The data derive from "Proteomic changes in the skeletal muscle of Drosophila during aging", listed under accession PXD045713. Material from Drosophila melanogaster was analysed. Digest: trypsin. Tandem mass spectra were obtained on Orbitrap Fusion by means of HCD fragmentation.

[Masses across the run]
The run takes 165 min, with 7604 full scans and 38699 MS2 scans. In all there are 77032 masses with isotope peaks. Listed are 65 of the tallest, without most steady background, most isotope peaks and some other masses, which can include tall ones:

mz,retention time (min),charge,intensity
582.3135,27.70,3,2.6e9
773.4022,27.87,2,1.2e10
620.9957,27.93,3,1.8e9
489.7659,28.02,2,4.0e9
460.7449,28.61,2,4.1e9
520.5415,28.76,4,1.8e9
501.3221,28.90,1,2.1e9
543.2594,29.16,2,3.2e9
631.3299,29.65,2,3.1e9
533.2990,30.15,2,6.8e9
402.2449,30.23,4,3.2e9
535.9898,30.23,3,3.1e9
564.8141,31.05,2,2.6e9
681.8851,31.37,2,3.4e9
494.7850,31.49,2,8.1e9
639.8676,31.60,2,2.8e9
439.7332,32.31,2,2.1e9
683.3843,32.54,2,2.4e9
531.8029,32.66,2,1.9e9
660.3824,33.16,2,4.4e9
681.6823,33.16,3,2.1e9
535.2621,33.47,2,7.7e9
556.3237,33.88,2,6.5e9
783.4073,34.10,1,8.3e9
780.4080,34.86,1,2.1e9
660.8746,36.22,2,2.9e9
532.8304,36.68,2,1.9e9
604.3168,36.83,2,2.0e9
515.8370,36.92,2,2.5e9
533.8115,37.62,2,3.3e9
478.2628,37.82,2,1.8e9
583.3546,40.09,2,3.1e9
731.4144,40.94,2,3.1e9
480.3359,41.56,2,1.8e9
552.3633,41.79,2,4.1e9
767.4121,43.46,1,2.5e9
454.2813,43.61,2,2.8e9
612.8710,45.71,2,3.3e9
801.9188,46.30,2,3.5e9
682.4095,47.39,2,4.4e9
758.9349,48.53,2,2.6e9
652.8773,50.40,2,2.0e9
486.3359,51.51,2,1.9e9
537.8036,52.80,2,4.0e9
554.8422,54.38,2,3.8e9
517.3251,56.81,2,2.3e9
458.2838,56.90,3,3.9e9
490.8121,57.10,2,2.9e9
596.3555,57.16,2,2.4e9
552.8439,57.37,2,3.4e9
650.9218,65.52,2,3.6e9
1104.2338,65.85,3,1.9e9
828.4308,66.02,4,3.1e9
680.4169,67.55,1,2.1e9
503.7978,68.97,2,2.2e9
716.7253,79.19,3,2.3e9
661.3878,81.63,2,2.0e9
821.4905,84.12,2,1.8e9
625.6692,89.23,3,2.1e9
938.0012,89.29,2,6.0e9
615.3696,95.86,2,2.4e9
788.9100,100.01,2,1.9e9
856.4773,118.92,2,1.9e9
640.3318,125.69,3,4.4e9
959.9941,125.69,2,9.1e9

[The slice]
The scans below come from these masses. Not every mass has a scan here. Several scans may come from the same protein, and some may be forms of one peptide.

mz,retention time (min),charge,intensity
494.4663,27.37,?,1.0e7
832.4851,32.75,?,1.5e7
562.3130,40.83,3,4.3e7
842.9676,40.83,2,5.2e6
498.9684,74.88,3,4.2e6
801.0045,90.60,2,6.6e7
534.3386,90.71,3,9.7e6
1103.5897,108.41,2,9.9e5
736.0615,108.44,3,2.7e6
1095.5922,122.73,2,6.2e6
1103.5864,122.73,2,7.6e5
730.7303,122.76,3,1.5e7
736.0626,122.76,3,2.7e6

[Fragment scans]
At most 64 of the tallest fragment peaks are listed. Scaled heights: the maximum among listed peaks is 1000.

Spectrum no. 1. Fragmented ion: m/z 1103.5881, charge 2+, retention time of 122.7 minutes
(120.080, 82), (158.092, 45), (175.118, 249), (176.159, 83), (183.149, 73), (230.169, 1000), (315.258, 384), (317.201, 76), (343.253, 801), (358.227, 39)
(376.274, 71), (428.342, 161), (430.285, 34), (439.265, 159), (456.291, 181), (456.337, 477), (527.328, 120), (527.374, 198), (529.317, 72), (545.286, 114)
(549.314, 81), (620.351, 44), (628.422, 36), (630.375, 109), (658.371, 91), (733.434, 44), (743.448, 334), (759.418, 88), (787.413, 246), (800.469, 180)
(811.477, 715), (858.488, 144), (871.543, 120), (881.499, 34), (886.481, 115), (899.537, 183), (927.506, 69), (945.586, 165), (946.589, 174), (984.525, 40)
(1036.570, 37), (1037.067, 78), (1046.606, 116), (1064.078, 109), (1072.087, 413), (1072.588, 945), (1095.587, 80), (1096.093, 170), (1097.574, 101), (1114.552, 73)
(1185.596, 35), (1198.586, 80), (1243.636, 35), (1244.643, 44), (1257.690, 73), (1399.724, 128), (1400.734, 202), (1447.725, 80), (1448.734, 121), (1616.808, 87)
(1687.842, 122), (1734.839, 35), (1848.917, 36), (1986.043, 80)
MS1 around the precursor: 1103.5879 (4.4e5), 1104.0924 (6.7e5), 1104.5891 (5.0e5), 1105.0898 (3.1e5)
Sequence: [TMT6plex]-LIATDGVFSM[Oxidation]DGNIAPLAR
Reliability: 99%
From: 2-amino-3-ketobutyrate coenzyme A ligase, mitochondrial (Gcat, Q9VTN9)
Fragment ions:
ion	m/z
immonium F	120.08
y1-NH3	158.09
y1	175.12
cleaved tag	230.17
a1	315.26
b1	343.25
a2	428.34
y4-NH3	439.27
y4	456.29
b2	456.34
y5	527.33
b3	527.37
b4	628.42
b5	743.45
b6	800.47
y8	811.48
a7	871.54
b7	899.54
b8	1046.61
y12-CH4SO	1243.64
y12-CH4SO isotope	1244.64
y14-CH4SO	1399.72
y14-CH4SO isotope	1400.73

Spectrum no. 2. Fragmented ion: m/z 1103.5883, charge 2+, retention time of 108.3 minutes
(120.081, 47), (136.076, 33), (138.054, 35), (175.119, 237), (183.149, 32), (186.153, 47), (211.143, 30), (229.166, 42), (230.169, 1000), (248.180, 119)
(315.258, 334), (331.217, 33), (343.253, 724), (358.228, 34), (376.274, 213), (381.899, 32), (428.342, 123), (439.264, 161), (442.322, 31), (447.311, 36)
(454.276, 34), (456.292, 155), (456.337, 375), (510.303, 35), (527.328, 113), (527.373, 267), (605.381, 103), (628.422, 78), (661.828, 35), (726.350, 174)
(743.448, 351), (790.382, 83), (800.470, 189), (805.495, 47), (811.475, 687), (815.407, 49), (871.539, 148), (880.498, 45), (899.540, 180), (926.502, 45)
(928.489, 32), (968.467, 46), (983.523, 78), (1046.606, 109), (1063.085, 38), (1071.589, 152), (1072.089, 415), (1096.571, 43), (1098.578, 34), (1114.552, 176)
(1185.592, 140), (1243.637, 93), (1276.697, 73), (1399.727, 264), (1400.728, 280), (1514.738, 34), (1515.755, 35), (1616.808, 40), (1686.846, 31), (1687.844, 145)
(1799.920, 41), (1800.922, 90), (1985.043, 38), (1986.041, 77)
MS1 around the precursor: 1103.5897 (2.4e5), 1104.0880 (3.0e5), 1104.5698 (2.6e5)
Same precursor as scan 1, but 14 min earlier. Shared peaks include that scan's b5, b6, b7, b8, y1, y4, y5 and y8.
Sequence: [TMT6plex]-LIATDGVFSM[Oxidation]DGNIAPLAR
Reliability: 99%
From: 2-amino-3-ketobutyrate coenzyme A ligase, mitochondrial (Gcat, Q9VTN9)
Fragment ions:
ion	m/z
immonium F	120.08
y1	175.12
internal PL-CO	183.15
internal PL	211.14
cleaved tag	230.17
a1	315.26
b1	343.25
a2	428.34
y4-NH3	439.26
y4	456.29
b2	456.34
y5-NH3	510.30
y5	527.33
b3	527.37
b4	628.42
b5	743.45
b6	800.47
y8	811.48
a7	871.54
b7	899.54
y9	926.50
b8	1046.61
prec-CH4SO++	1071.59
y11-CH4SO	1096.57
y12-CH4SO	1243.64
y14-CH4SO	1399.73
y14-CH4SO isotope	1400.73
y17-CH4SO	1686.85
y18-CH4SO	1799.92

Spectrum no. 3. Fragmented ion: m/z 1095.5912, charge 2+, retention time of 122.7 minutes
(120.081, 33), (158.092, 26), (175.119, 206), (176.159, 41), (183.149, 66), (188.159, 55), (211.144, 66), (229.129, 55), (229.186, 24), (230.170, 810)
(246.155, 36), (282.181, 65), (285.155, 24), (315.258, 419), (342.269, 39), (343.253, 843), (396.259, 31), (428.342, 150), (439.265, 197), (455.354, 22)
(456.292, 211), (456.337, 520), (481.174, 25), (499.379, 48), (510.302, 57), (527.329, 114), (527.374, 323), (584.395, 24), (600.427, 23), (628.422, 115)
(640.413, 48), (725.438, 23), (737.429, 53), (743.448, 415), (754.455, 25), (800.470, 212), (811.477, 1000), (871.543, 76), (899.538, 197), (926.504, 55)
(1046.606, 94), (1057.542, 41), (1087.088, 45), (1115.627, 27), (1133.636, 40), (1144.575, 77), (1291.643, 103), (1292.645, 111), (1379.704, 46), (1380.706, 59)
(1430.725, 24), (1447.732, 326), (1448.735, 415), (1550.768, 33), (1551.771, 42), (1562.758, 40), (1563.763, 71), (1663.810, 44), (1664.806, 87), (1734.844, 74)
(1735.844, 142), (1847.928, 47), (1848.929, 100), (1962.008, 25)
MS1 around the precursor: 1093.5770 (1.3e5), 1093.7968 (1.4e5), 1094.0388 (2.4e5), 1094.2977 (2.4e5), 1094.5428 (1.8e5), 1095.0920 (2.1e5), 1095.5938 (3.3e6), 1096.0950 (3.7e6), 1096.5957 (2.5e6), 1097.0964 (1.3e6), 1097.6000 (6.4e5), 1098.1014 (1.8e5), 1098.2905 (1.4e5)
Relative to scan 1, the neutral mass is about 15.99 Da lighter. Recurring here: that scan's b5, b6, b7, b8, y1, y4, y5 and y8.
Sequence: [TMT6plex]-LIATDGVFSMDGNIAPLAR
Reliability: 99%
From: 2-amino-3-ketobutyrate coenzyme A ligase, mitochondrial (Gcat, Q9VTN9)
Fragment ions:
ion	m/z
immonium F	120.08
y1-NH3	158.09
y1	175.12
internal PL-CO	183.15
internal PL	211.14
y2-NH3	229.13
cleaved tag	230.17
y2	246.16
internal IAP	282.18
internal GNI	285.16
a1	315.26
b1	343.25
a2	428.34
y4-NH3	439.27
y4	456.29
b2	456.34
internal FSMD	481.17
a3	499.38
y5-NH3	510.30
y5	527.33
b3	527.37
a4	600.43
b4	628.42
y6	640.41
b5-H2O	725.44
y7-NH3	737.43
b5	743.45
y7	754.46
b6	800.47
y8	811.48
a7	871.54
b7	899.54
y9	926.50
b8	1046.61
y10	1057.54
b9-H2O	1115.63
b9	1133.64
y11	1144.58
y12	1291.64
y12 isotope	1292.65
b11	1379.70
b11 isotope	1380.71
y14	1447.73
y14 isotope	1448.74
b13	1550.77
b13 isotope	1551.77
y15	1562.76
y15 isotope	1563.76
y16	1663.81
y16 isotope	1664.81
y17	1734.84
y17 isotope	1735.84
y18	1847.93
y18 isotope	1848.93

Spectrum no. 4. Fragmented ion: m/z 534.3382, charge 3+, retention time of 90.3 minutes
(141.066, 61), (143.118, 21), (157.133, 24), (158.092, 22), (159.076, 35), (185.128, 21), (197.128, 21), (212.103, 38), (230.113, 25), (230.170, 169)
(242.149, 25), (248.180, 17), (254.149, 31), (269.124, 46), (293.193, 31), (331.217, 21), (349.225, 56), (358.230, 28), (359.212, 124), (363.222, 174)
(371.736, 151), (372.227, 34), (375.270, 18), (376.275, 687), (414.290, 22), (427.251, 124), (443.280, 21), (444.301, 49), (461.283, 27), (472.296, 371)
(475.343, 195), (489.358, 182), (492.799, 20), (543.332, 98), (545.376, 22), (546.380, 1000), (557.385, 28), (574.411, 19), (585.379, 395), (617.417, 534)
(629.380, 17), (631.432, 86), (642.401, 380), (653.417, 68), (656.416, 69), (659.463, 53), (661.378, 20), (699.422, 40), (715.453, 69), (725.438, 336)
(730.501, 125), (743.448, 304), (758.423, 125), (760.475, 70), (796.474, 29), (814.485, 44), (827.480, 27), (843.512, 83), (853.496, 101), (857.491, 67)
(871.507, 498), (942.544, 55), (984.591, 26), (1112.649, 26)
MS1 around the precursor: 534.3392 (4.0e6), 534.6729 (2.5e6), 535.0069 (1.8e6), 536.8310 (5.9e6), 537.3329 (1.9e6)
Sequence: [TMT6plex]-EILGTQLAGIK[TMT6plex]
Reliability: 99%
From: 2-amino-3-ketobutyrate coenzyme A ligase, mitochondrial (Gcat, Q9VTN9)
Fragment ions:
ion	m/z
internal GT-H2O	141.07
internal LA-CO	157.13
internal GT	159.08
internal LA	185.13
internal TQ-H2O	212.10
internal TQ	230.11
cleaved tag	230.17
internal QL	242.15
a1	331.22
b1	359.21
y1	376.28
a2	444.30
b2	472.30
y2	489.36
y3	546.38
a3	557.39
b3	585.38
y4	617.42
b4	642.40
a5	715.45
b5-H2O	725.44
y5	730.50
b5	743.45
a6	843.51
b6-H2O	853.50
b6	871.51
b7	984.59
b9	1112.65

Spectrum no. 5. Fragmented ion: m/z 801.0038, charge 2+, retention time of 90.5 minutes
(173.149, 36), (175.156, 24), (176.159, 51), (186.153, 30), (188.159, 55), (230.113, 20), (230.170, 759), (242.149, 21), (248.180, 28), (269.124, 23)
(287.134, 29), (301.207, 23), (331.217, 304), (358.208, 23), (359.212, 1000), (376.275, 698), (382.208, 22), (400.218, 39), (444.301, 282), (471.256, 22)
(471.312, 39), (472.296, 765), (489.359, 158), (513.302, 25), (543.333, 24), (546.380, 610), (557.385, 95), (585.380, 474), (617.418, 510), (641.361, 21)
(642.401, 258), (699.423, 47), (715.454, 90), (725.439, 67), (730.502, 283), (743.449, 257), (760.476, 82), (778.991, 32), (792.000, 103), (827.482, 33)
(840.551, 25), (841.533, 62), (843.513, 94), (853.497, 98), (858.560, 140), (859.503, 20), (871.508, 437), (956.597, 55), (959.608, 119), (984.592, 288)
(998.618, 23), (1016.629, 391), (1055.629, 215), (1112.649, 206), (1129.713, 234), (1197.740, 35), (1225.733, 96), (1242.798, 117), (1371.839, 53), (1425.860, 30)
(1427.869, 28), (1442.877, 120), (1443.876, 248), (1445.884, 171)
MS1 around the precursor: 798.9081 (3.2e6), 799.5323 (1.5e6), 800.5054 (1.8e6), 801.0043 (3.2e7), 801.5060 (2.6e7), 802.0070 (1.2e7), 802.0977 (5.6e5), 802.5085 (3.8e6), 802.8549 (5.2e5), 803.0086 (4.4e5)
Same neutral mass as scan 4, in a different charge state and at about the same time. Recurring here: that scan's b6, b7, b9, y1, y2, y3, y4 and y5.
Sequence: [TMT6plex]-EILGTQLAGIK[TMT6plex]
Reliability: 99%
From: 2-amino-3-ketobutyrate coenzyme A ligase, mitochondrial (Gcat, Q9VTN9)
Fragment ions:
ion	m/z
internal TQ	230.11
cleaved tag	230.17
internal QL	242.15
internal GTQ-H2O	269.12
internal GTQ	287.13
a1	331.22
b1	359.21
y1	376.28
internal LGTQ	400.22
a2	444.30
b2	472.30
y2	489.36
y3	546.38
a3	557.39
b3	585.38
y4	617.42
b4	642.40
a5	715.45
b5-H2O	725.44
y5	730.50
b5	743.45
prec-H2O++	792.00
y6-NH3	841.53
a6	843.51
b6-H2O	853.50
y6	858.56
b6	871.51
a7	956.60
y7	959.61
b7	984.59
y8-H2O	998.62
y8	1016.63
b8	1055.63
b9	1112.65
y9	1129.71
a10	1197.74
b10	1225.73
y10	1242.80

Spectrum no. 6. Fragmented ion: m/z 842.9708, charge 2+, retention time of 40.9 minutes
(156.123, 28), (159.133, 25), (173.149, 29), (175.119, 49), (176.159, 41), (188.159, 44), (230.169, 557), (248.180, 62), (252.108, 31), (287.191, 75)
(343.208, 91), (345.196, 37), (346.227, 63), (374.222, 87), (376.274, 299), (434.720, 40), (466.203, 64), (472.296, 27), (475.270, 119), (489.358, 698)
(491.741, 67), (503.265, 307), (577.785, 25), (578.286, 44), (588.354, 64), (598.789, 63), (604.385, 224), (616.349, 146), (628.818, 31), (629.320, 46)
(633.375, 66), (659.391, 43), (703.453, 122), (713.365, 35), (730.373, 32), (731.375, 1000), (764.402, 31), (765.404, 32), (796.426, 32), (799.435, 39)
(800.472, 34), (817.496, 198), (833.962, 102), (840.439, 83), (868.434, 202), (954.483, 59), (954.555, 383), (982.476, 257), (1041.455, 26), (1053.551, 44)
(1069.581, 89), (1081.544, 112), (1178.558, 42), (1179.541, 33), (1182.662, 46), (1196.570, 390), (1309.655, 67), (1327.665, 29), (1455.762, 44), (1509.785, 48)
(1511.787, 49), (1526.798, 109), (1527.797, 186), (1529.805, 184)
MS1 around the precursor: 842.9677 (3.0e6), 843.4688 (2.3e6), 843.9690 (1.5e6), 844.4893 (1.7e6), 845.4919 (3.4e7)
Sequence: [TMT6plex]-GSELDHNVDLK[TMT6plex]
Reliability: 90%
From: Fumarylacetoacetase (Faa, Q9VZI8)
Fragment ions:
ion	m/z
cleaved tag	230.17
internal HN	252.11
b1	287.19
a2	346.23
b2	374.22
y1	376.27
b6++	434.72
internal DHNV	466.20
a3	475.27
y2	489.36
b7++	491.74
b3	503.27
a4	588.35
b9++	598.79
y3	604.39
b4	616.35
y4	703.45
b5-H2O	713.37
b5	731.38
y5-NH3	800.47
y5	817.50
prec-H2O++	833.96
a6	840.44
b6	868.43
a7	954.48
y6	954.56
b7	982.48
a8	1053.55
y7	1069.58
b8	1081.54
b9-H2O	1178.56
b9-NH3	1179.54
y8	1182.66
b9	1196.57
b10	1309.66

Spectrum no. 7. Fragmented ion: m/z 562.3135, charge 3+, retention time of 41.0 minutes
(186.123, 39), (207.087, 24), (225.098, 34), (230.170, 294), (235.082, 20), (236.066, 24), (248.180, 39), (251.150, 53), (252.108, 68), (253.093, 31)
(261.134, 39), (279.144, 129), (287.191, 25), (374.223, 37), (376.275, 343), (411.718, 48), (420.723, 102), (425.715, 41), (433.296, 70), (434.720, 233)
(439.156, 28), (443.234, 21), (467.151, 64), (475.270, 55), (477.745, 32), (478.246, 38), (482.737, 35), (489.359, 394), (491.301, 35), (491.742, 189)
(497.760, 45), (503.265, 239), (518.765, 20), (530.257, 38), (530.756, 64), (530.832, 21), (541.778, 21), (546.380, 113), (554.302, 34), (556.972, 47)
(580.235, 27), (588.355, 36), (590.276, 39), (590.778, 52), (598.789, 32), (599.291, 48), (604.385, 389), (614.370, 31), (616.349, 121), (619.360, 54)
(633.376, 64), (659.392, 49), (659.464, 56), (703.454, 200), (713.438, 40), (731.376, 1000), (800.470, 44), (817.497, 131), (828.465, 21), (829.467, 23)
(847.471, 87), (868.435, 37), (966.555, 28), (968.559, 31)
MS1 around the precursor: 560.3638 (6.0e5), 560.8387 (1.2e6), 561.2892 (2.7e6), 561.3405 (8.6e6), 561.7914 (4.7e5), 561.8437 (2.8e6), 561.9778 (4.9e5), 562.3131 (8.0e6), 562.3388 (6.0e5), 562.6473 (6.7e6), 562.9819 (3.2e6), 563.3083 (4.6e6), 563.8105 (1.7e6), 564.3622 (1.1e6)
The same neutral mass as scan 6, at another charge and at about the same time. Shared peaks include that scan's b6++, b7++, b9++, y1, y2, y3, y4 and y5.
Sequence: [TMT6plex]-GSELDHNVDLK[TMT6plex]
Reliability: 99%
From: Fumarylacetoacetase (Faa, Q9VZI8)
Fragment ions:
ion	m/z
internal DH-CO	225.10
cleaved tag	230.17
internal HN	252.11
internal DH	253.09
b1	287.19
b2	374.22
y1	376.28
b6-H2O++	425.72
b6++	434.72
a3	475.27
b7-H2O++	482.74
y2	489.36
b7++	491.74
b3	503.27
a4	588.36
b9-NH3++	590.28
b9-NH3++ isotope	590.78
b9++	598.79
b9++ isotope	599.29
y3	604.39
b4	616.35
y4	703.45
b5	731.38
y5-NH3	800.47
y5	817.50
b6	868.44

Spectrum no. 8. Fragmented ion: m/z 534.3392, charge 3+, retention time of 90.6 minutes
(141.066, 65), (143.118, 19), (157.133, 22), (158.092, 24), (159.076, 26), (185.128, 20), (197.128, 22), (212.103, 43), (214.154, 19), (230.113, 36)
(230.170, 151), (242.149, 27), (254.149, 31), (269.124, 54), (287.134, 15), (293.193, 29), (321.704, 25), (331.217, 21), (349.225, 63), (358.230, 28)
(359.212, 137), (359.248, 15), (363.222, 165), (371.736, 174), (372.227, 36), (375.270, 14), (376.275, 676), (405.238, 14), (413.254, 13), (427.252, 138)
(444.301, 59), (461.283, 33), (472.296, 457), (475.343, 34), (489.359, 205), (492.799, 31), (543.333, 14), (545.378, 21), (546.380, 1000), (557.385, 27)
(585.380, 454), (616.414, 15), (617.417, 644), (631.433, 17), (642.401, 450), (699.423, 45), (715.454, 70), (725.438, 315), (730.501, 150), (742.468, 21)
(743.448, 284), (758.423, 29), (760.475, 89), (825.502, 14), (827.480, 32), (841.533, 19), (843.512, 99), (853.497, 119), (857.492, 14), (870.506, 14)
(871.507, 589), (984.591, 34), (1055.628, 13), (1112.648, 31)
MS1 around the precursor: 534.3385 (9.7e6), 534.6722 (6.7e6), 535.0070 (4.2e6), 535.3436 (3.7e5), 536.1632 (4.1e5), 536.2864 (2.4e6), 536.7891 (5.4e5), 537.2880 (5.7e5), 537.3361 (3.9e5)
Same neutral mass as scan 5, at another charge and at about the same time. The peaks in common include that scan's b7, b8, b9, y1, y2, y3, y4 and y5.
Sequence: [TMT6plex]-EILGTQLAGIK[TMT6plex]
Reliability: 99%
From: 2-amino-3-ketobutyrate coenzyme A ligase, mitochondrial (Gcat, Q9VTN9)
Fragment ions:
ion	m/z
internal GT-H2O	141.07
internal LA-CO	157.13
internal GT	159.08
internal LA	185.13
internal TQ-H2O	212.10
internal QL-CO	214.15
internal TQ	230.11
cleaved tag	230.17
internal QL	242.15
internal GTQ-H2O	269.12
internal GTQ	287.13
a1	331.22
b1	359.21
y1-NH3	359.25
y1	376.28
a2	444.30
b2	472.30
y2	489.36
y3	546.38
a3	557.39
b3	585.38
y4	617.42
b4	642.40
a5	715.45
b5-H2O	725.44
y5	730.50
b5	743.45
y6-NH3	841.53
a6	843.51
b6-H2O	853.50
b6	871.51
b7	984.59
b8	1055.63
b9	1112.65

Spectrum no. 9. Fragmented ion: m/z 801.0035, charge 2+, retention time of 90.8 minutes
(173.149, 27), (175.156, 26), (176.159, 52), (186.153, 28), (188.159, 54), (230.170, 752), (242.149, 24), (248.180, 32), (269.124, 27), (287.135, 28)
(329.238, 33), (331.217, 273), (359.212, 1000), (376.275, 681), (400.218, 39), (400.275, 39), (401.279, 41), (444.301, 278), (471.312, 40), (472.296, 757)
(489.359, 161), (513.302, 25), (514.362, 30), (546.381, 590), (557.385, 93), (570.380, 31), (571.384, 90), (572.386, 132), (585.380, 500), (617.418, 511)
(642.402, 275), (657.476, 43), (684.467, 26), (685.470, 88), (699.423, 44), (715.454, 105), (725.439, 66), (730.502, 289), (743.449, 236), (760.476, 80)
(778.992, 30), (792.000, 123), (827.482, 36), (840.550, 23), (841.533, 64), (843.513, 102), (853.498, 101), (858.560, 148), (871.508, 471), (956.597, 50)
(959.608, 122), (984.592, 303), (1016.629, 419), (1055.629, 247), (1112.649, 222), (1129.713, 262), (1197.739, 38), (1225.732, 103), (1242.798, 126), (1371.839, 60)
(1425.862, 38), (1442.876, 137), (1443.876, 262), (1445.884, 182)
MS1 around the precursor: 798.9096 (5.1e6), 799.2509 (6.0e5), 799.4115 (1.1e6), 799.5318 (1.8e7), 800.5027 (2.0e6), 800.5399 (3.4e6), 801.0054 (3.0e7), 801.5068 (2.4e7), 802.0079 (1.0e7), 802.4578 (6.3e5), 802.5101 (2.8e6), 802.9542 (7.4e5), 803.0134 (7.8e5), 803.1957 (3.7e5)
Same neutral mass as scan 4, at another charge and at about the same time. The peaks in common include scan 4's b6, b7, b9, y1, y2, y3, y4 and y5.
Sequence: [TMT6plex]-EILGTQLAGIK[TMT6plex]
Reliability: 99%
From: 2-amino-3-ketobutyrate coenzyme A ligase, mitochondrial (Gcat, Q9VTN9)
Fragment ions:
ion	m/z
cleaved tag	230.17
internal QL	242.15
internal GTQ-H2O	269.12
internal GTQ	287.14
a1	331.22
b1	359.21
y1	376.28
internal LGTQ	400.22
a2	444.30
b2	472.30
y2	489.36
y3	546.38
a3	557.39
b3	585.38
y4	617.42
b4	642.40
a5	715.45
b5-H2O	725.44
y5	730.50
b5	743.45
prec-H2O++	792.00
y6-NH3	841.53
a6	843.51
b6-H2O	853.50
y6	858.56
b6	871.51
a7	956.60
y7	959.61
b7	984.59
y8	1016.63
b8	1055.63
b9	1112.65
y9	1129.71
a10	1197.74
b10	1225.73
y10	1242.80

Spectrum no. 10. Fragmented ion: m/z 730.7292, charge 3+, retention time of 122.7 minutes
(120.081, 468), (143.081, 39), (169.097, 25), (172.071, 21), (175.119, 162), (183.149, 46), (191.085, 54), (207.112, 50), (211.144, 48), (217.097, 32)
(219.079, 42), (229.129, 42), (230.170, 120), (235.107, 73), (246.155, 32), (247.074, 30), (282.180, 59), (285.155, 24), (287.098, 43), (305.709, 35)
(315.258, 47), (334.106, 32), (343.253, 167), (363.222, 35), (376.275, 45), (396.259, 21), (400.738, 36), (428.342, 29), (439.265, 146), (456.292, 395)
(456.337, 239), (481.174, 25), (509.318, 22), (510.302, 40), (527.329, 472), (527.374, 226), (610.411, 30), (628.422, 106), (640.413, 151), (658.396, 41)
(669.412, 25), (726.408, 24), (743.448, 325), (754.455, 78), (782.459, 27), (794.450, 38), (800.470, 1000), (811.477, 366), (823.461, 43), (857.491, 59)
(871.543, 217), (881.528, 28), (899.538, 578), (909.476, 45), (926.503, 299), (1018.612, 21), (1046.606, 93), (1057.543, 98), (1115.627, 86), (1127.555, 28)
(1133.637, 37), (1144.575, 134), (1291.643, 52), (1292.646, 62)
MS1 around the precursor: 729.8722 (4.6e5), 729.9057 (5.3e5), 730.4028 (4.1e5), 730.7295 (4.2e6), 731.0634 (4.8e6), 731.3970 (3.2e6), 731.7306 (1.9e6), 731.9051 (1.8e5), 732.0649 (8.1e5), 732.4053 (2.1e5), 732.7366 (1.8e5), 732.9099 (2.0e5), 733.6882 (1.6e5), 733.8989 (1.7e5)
The same neutral mass as scan 3, in a different charge state and at about the same time. Shared peaks include scan 3's y5, y6, y7, y8, y9, y10, y11 and y12.
Sequence: [TMT6plex]-LIATDGVFSMDGNIAPLAR
Reliability: 99%
From: 2-amino-3-ketobutyrate coenzyme A ligase, mitochondrial (Gcat, Q9VTN9)
Fragment ions:
ion	m/z
immonium F	120.08
internal AP	169.10
internal GN	172.07
y1	175.12
internal PL-CO	183.15
internal SM-CO	191.09
internal FS-CO	207.11
internal PL	211.14
internal FS-H2O	217.10
internal SM	219.08
y2-NH3	229.13
cleaved tag	230.17
internal FS	235.11
y2	246.16
internal MD	247.07
internal IAP	282.18
internal GNI	285.16
internal DGN	287.10
a1	315.26
internal SMD	334.11
b1	343.25
a2	428.34
y4-NH3	439.27
y4	456.29
b2	456.34
internal FSMD	481.17
y5-NH3	510.30
y5	527.33
b3	527.37
b4-H2O	610.41
b4	628.42
y6	640.41
b5	743.45
y7	754.46
b6-H2O	782.46
y8-NH3	794.45
b6	800.47
y8	811.48
a7	871.54
b7-H2O	881.53
b7	899.54
y9-NH3	909.48
y9	926.50
a8	1018.61
b8	1046.61
y10	1057.54
b9-H2O	1115.63
y11-NH3	1127.56
b9	1133.64
y11	1144.58
y12	1291.64
y12 isotope	1292.65

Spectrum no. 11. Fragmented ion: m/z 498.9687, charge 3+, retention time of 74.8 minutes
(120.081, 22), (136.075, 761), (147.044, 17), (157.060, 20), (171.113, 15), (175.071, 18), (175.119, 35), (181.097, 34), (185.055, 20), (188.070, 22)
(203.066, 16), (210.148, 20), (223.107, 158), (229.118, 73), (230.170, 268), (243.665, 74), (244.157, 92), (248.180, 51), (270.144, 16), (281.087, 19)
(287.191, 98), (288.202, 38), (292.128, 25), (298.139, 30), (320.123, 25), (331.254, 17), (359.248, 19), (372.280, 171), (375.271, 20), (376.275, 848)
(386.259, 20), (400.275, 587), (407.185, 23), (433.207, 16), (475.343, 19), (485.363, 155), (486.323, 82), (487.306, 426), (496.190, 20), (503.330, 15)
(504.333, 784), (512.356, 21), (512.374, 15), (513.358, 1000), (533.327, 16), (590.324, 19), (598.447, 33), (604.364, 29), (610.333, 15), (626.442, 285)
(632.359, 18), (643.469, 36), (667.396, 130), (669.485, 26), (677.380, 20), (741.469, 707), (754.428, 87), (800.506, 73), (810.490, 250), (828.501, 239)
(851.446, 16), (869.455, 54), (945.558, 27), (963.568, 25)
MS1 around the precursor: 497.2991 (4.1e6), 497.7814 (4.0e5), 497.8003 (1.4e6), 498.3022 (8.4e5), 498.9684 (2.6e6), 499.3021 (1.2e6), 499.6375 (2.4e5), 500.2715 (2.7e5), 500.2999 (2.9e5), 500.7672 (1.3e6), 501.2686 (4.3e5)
Sequence: [TMT6plex]-GLILDSYQK[TMT6plex]
Reliability: 99%
From: Presequence protease, mitochondrial (CG3107, Q9V9E3)
Fragment ions:
ion	m/z
immonium Y	136.08
internal DS-CO	175.07
internal DS-H2O	185.06
internal DS	203.07
internal LD	229.12
cleaved tag	230.17
y2-NH3++	244.16
b1	287.19
internal YQ	292.13
y1-NH3	359.25
a2	372.28
y1	376.28
b2	400.28
a3	485.36
y2-H2O	486.32
y2-NH3	487.31
y2	504.33
b3	513.36
a4	598.45
b4	626.44
y3	667.40
b5	741.47
y4	754.43
a6	800.51
b6-H2O	810.49
b6	828.50
y5-H2O	851.45
y5	869.46

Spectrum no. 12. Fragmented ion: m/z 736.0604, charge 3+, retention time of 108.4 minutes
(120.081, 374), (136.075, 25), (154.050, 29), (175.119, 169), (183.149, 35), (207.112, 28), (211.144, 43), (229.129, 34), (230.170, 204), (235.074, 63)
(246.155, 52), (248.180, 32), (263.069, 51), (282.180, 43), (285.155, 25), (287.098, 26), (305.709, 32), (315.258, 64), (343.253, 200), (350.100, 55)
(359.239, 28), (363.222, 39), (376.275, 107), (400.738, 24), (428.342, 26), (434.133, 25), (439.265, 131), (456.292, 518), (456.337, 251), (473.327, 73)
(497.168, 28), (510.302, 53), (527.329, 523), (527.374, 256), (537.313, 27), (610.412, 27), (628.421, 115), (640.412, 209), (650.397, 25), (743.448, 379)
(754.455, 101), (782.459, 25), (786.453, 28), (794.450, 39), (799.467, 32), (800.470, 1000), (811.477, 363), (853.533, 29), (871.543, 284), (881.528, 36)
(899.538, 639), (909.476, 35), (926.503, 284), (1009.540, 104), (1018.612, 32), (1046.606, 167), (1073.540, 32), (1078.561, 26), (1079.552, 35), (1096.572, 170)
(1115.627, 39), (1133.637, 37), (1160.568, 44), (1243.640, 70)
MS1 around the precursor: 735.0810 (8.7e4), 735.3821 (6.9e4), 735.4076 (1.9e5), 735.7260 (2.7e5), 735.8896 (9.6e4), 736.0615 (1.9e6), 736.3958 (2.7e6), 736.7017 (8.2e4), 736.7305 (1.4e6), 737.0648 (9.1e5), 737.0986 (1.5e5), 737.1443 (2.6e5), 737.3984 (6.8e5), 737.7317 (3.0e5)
The same neutral mass as scan 1, at another charge, but 14 min earlier. The peaks in common include scan 1's b5, b6, b7, b8, y1, y4, y5 and y8.
Sequence: [TMT6plex]-LIATDGVFSM[Oxidation]DGNIAPLAR
Reliability: 99%
From: 2-amino-3-ketobutyrate coenzyme A ligase, mitochondrial (Gcat, Q9VTN9)
Fragment ions:
ion	m/z
immonium F	120.08
y1	175.12
internal PL-CO	183.15
internal PL	211.14
y2-NH3	229.13
cleaved tag	230.17
internal SM[Oxidation]	235.07
y2	246.16
internal M[Oxidation]D	263.07
internal IAP	282.18
internal GNI	285.16
internal DGN	287.10
a1	315.26
b1	343.25
internal SM[Oxidation]D	350.10
y3	359.24
a2	428.34
internal M[Oxidation]DGN	434.13
y4-NH3	439.27
y4	456.29
b2	456.34
internal FSM[Oxidation]D	497.17
y5-NH3	510.30
y5	527.33
b3	527.37
b4-H2O	610.41
b4	628.42
y6	640.41
b5	743.45
y7	754.46
b6-H2O	782.46
y8-NH3	794.45
b6	800.47
y8	811.48
a7	871.54
b7-H2O	881.53
b7	899.54
y9-NH3	909.48
y9	926.50
y10-CH4SO	1009.54
a8	1018.61
b8	1046.61
y10	1073.54
y11-CH4SO	1096.57
b9-H2O	1115.63
b9	1133.64
y11	1160.57
y12-CH4SO	1243.64

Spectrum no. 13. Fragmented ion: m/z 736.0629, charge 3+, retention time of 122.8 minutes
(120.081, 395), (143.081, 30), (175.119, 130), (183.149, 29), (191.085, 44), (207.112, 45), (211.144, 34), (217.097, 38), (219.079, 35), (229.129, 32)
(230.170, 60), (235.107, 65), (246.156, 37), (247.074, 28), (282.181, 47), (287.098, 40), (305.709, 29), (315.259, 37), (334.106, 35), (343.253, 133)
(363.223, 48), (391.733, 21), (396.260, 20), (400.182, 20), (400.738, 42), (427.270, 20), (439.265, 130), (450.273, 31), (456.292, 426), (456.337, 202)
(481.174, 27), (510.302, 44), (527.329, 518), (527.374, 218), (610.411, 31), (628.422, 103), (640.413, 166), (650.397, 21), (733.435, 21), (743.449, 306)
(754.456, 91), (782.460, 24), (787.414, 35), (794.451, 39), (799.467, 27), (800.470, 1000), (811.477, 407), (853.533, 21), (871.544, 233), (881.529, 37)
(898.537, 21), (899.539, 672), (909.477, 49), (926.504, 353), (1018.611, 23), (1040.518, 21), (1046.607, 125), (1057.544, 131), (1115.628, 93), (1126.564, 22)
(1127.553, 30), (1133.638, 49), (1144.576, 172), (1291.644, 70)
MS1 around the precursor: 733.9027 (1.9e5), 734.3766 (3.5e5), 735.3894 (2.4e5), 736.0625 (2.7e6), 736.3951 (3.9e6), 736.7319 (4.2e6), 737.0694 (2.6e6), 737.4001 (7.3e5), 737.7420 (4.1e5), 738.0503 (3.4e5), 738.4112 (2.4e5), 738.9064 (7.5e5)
The same neutral mass as scan 2, at another charge, but 14 min later. Shared peaks include that scan's b6, b7, b8, y1, y4, y5, y8 and y9.
Sequence: [TMT6plex]-LIATDGVFSM[Oxidation]DGNIAPLAR
Reliability: 99%
From: 2-amino-3-ketobutyrate coenzyme A ligase, mitochondrial (Gcat, Q9VTN9)
Fragment ions:
ion	m/z
immonium F	120.08
y1	175.12
internal PL-CO	183.15
internal FS-CO	207.11
internal PL	211.14
internal FS-H2O	217.10
y2-NH3	229.13
cleaved tag	230.17
internal FS	235.11
y2	246.16
internal IAP	282.18
internal DGN	287.10
a1	315.26
b1	343.25
internal DGNI	400.18
y4-NH3	439.27
y4	456.29
b2	456.34
y5-NH3	510.30
y5	527.33
b3	527.37
b4-H2O	610.41
b4	628.42
y6	640.41
b5	743.45
y7	754.46
b6-H2O	782.46
y8-NH3	794.45
b6	800.47
y8	811.48
a7	871.54
b7-H2O	881.53
b7	899.54
y9-NH3	909.48
y9	926.50
a8	1018.61
b8	1046.61
b9-H2O	1115.63
b9	1133.64

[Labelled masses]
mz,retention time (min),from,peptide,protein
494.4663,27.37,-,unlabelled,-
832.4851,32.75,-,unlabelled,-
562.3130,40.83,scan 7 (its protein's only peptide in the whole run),[TMT6plex]-GSELDHNVDLK[TMT6plex],Faa (rests on one peptide)
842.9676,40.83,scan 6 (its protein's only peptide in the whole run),[TMT6plex]-GSELDHNVDLK[TMT6plex],Faa (rests on one peptide)
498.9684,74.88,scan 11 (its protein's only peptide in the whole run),[TMT6plex]-GLILDSYQK[TMT6plex],CG3107 (rests on one peptide)
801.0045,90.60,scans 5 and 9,[TMT6plex]-EILGTQLAGIK[TMT6plex],Gcat
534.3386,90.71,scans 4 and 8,[TMT6plex]-EILGTQLAGIK[TMT6plex],Gcat
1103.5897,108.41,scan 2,[TMT6plex]-LIATDGVFSM[Oxidation]DGNIAPLAR,Gcat
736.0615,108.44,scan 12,[TMT6plex]-LIATDGVFSM[Oxidation]DGNIAPLAR,Gcat
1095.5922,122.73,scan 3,[TMT6plex]-LIATDGVFSMDGNIAPLAR,Gcat
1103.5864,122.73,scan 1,[TMT6plex]-LIATDGVFSM[Oxidation]DGNIAPLAR,Gcat
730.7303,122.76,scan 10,[TMT6plex]-LIATDGVFSMDGNIAPLAR,Gcat
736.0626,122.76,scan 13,[TMT6plex]-LIATDGVFSM[Oxidation]DGNIAPLAR,Gcat

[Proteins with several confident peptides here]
- Scans 1, 2, 3, 4, 5, 8, 9, 10, 12 and 13: 2 peptides of 2-amino-3-ketobutyrate coenzyme A ligase, mitochondrial (Gcat, Q9VTN9). These scans cover residues 28-38 and 196-214 of its 417 residues.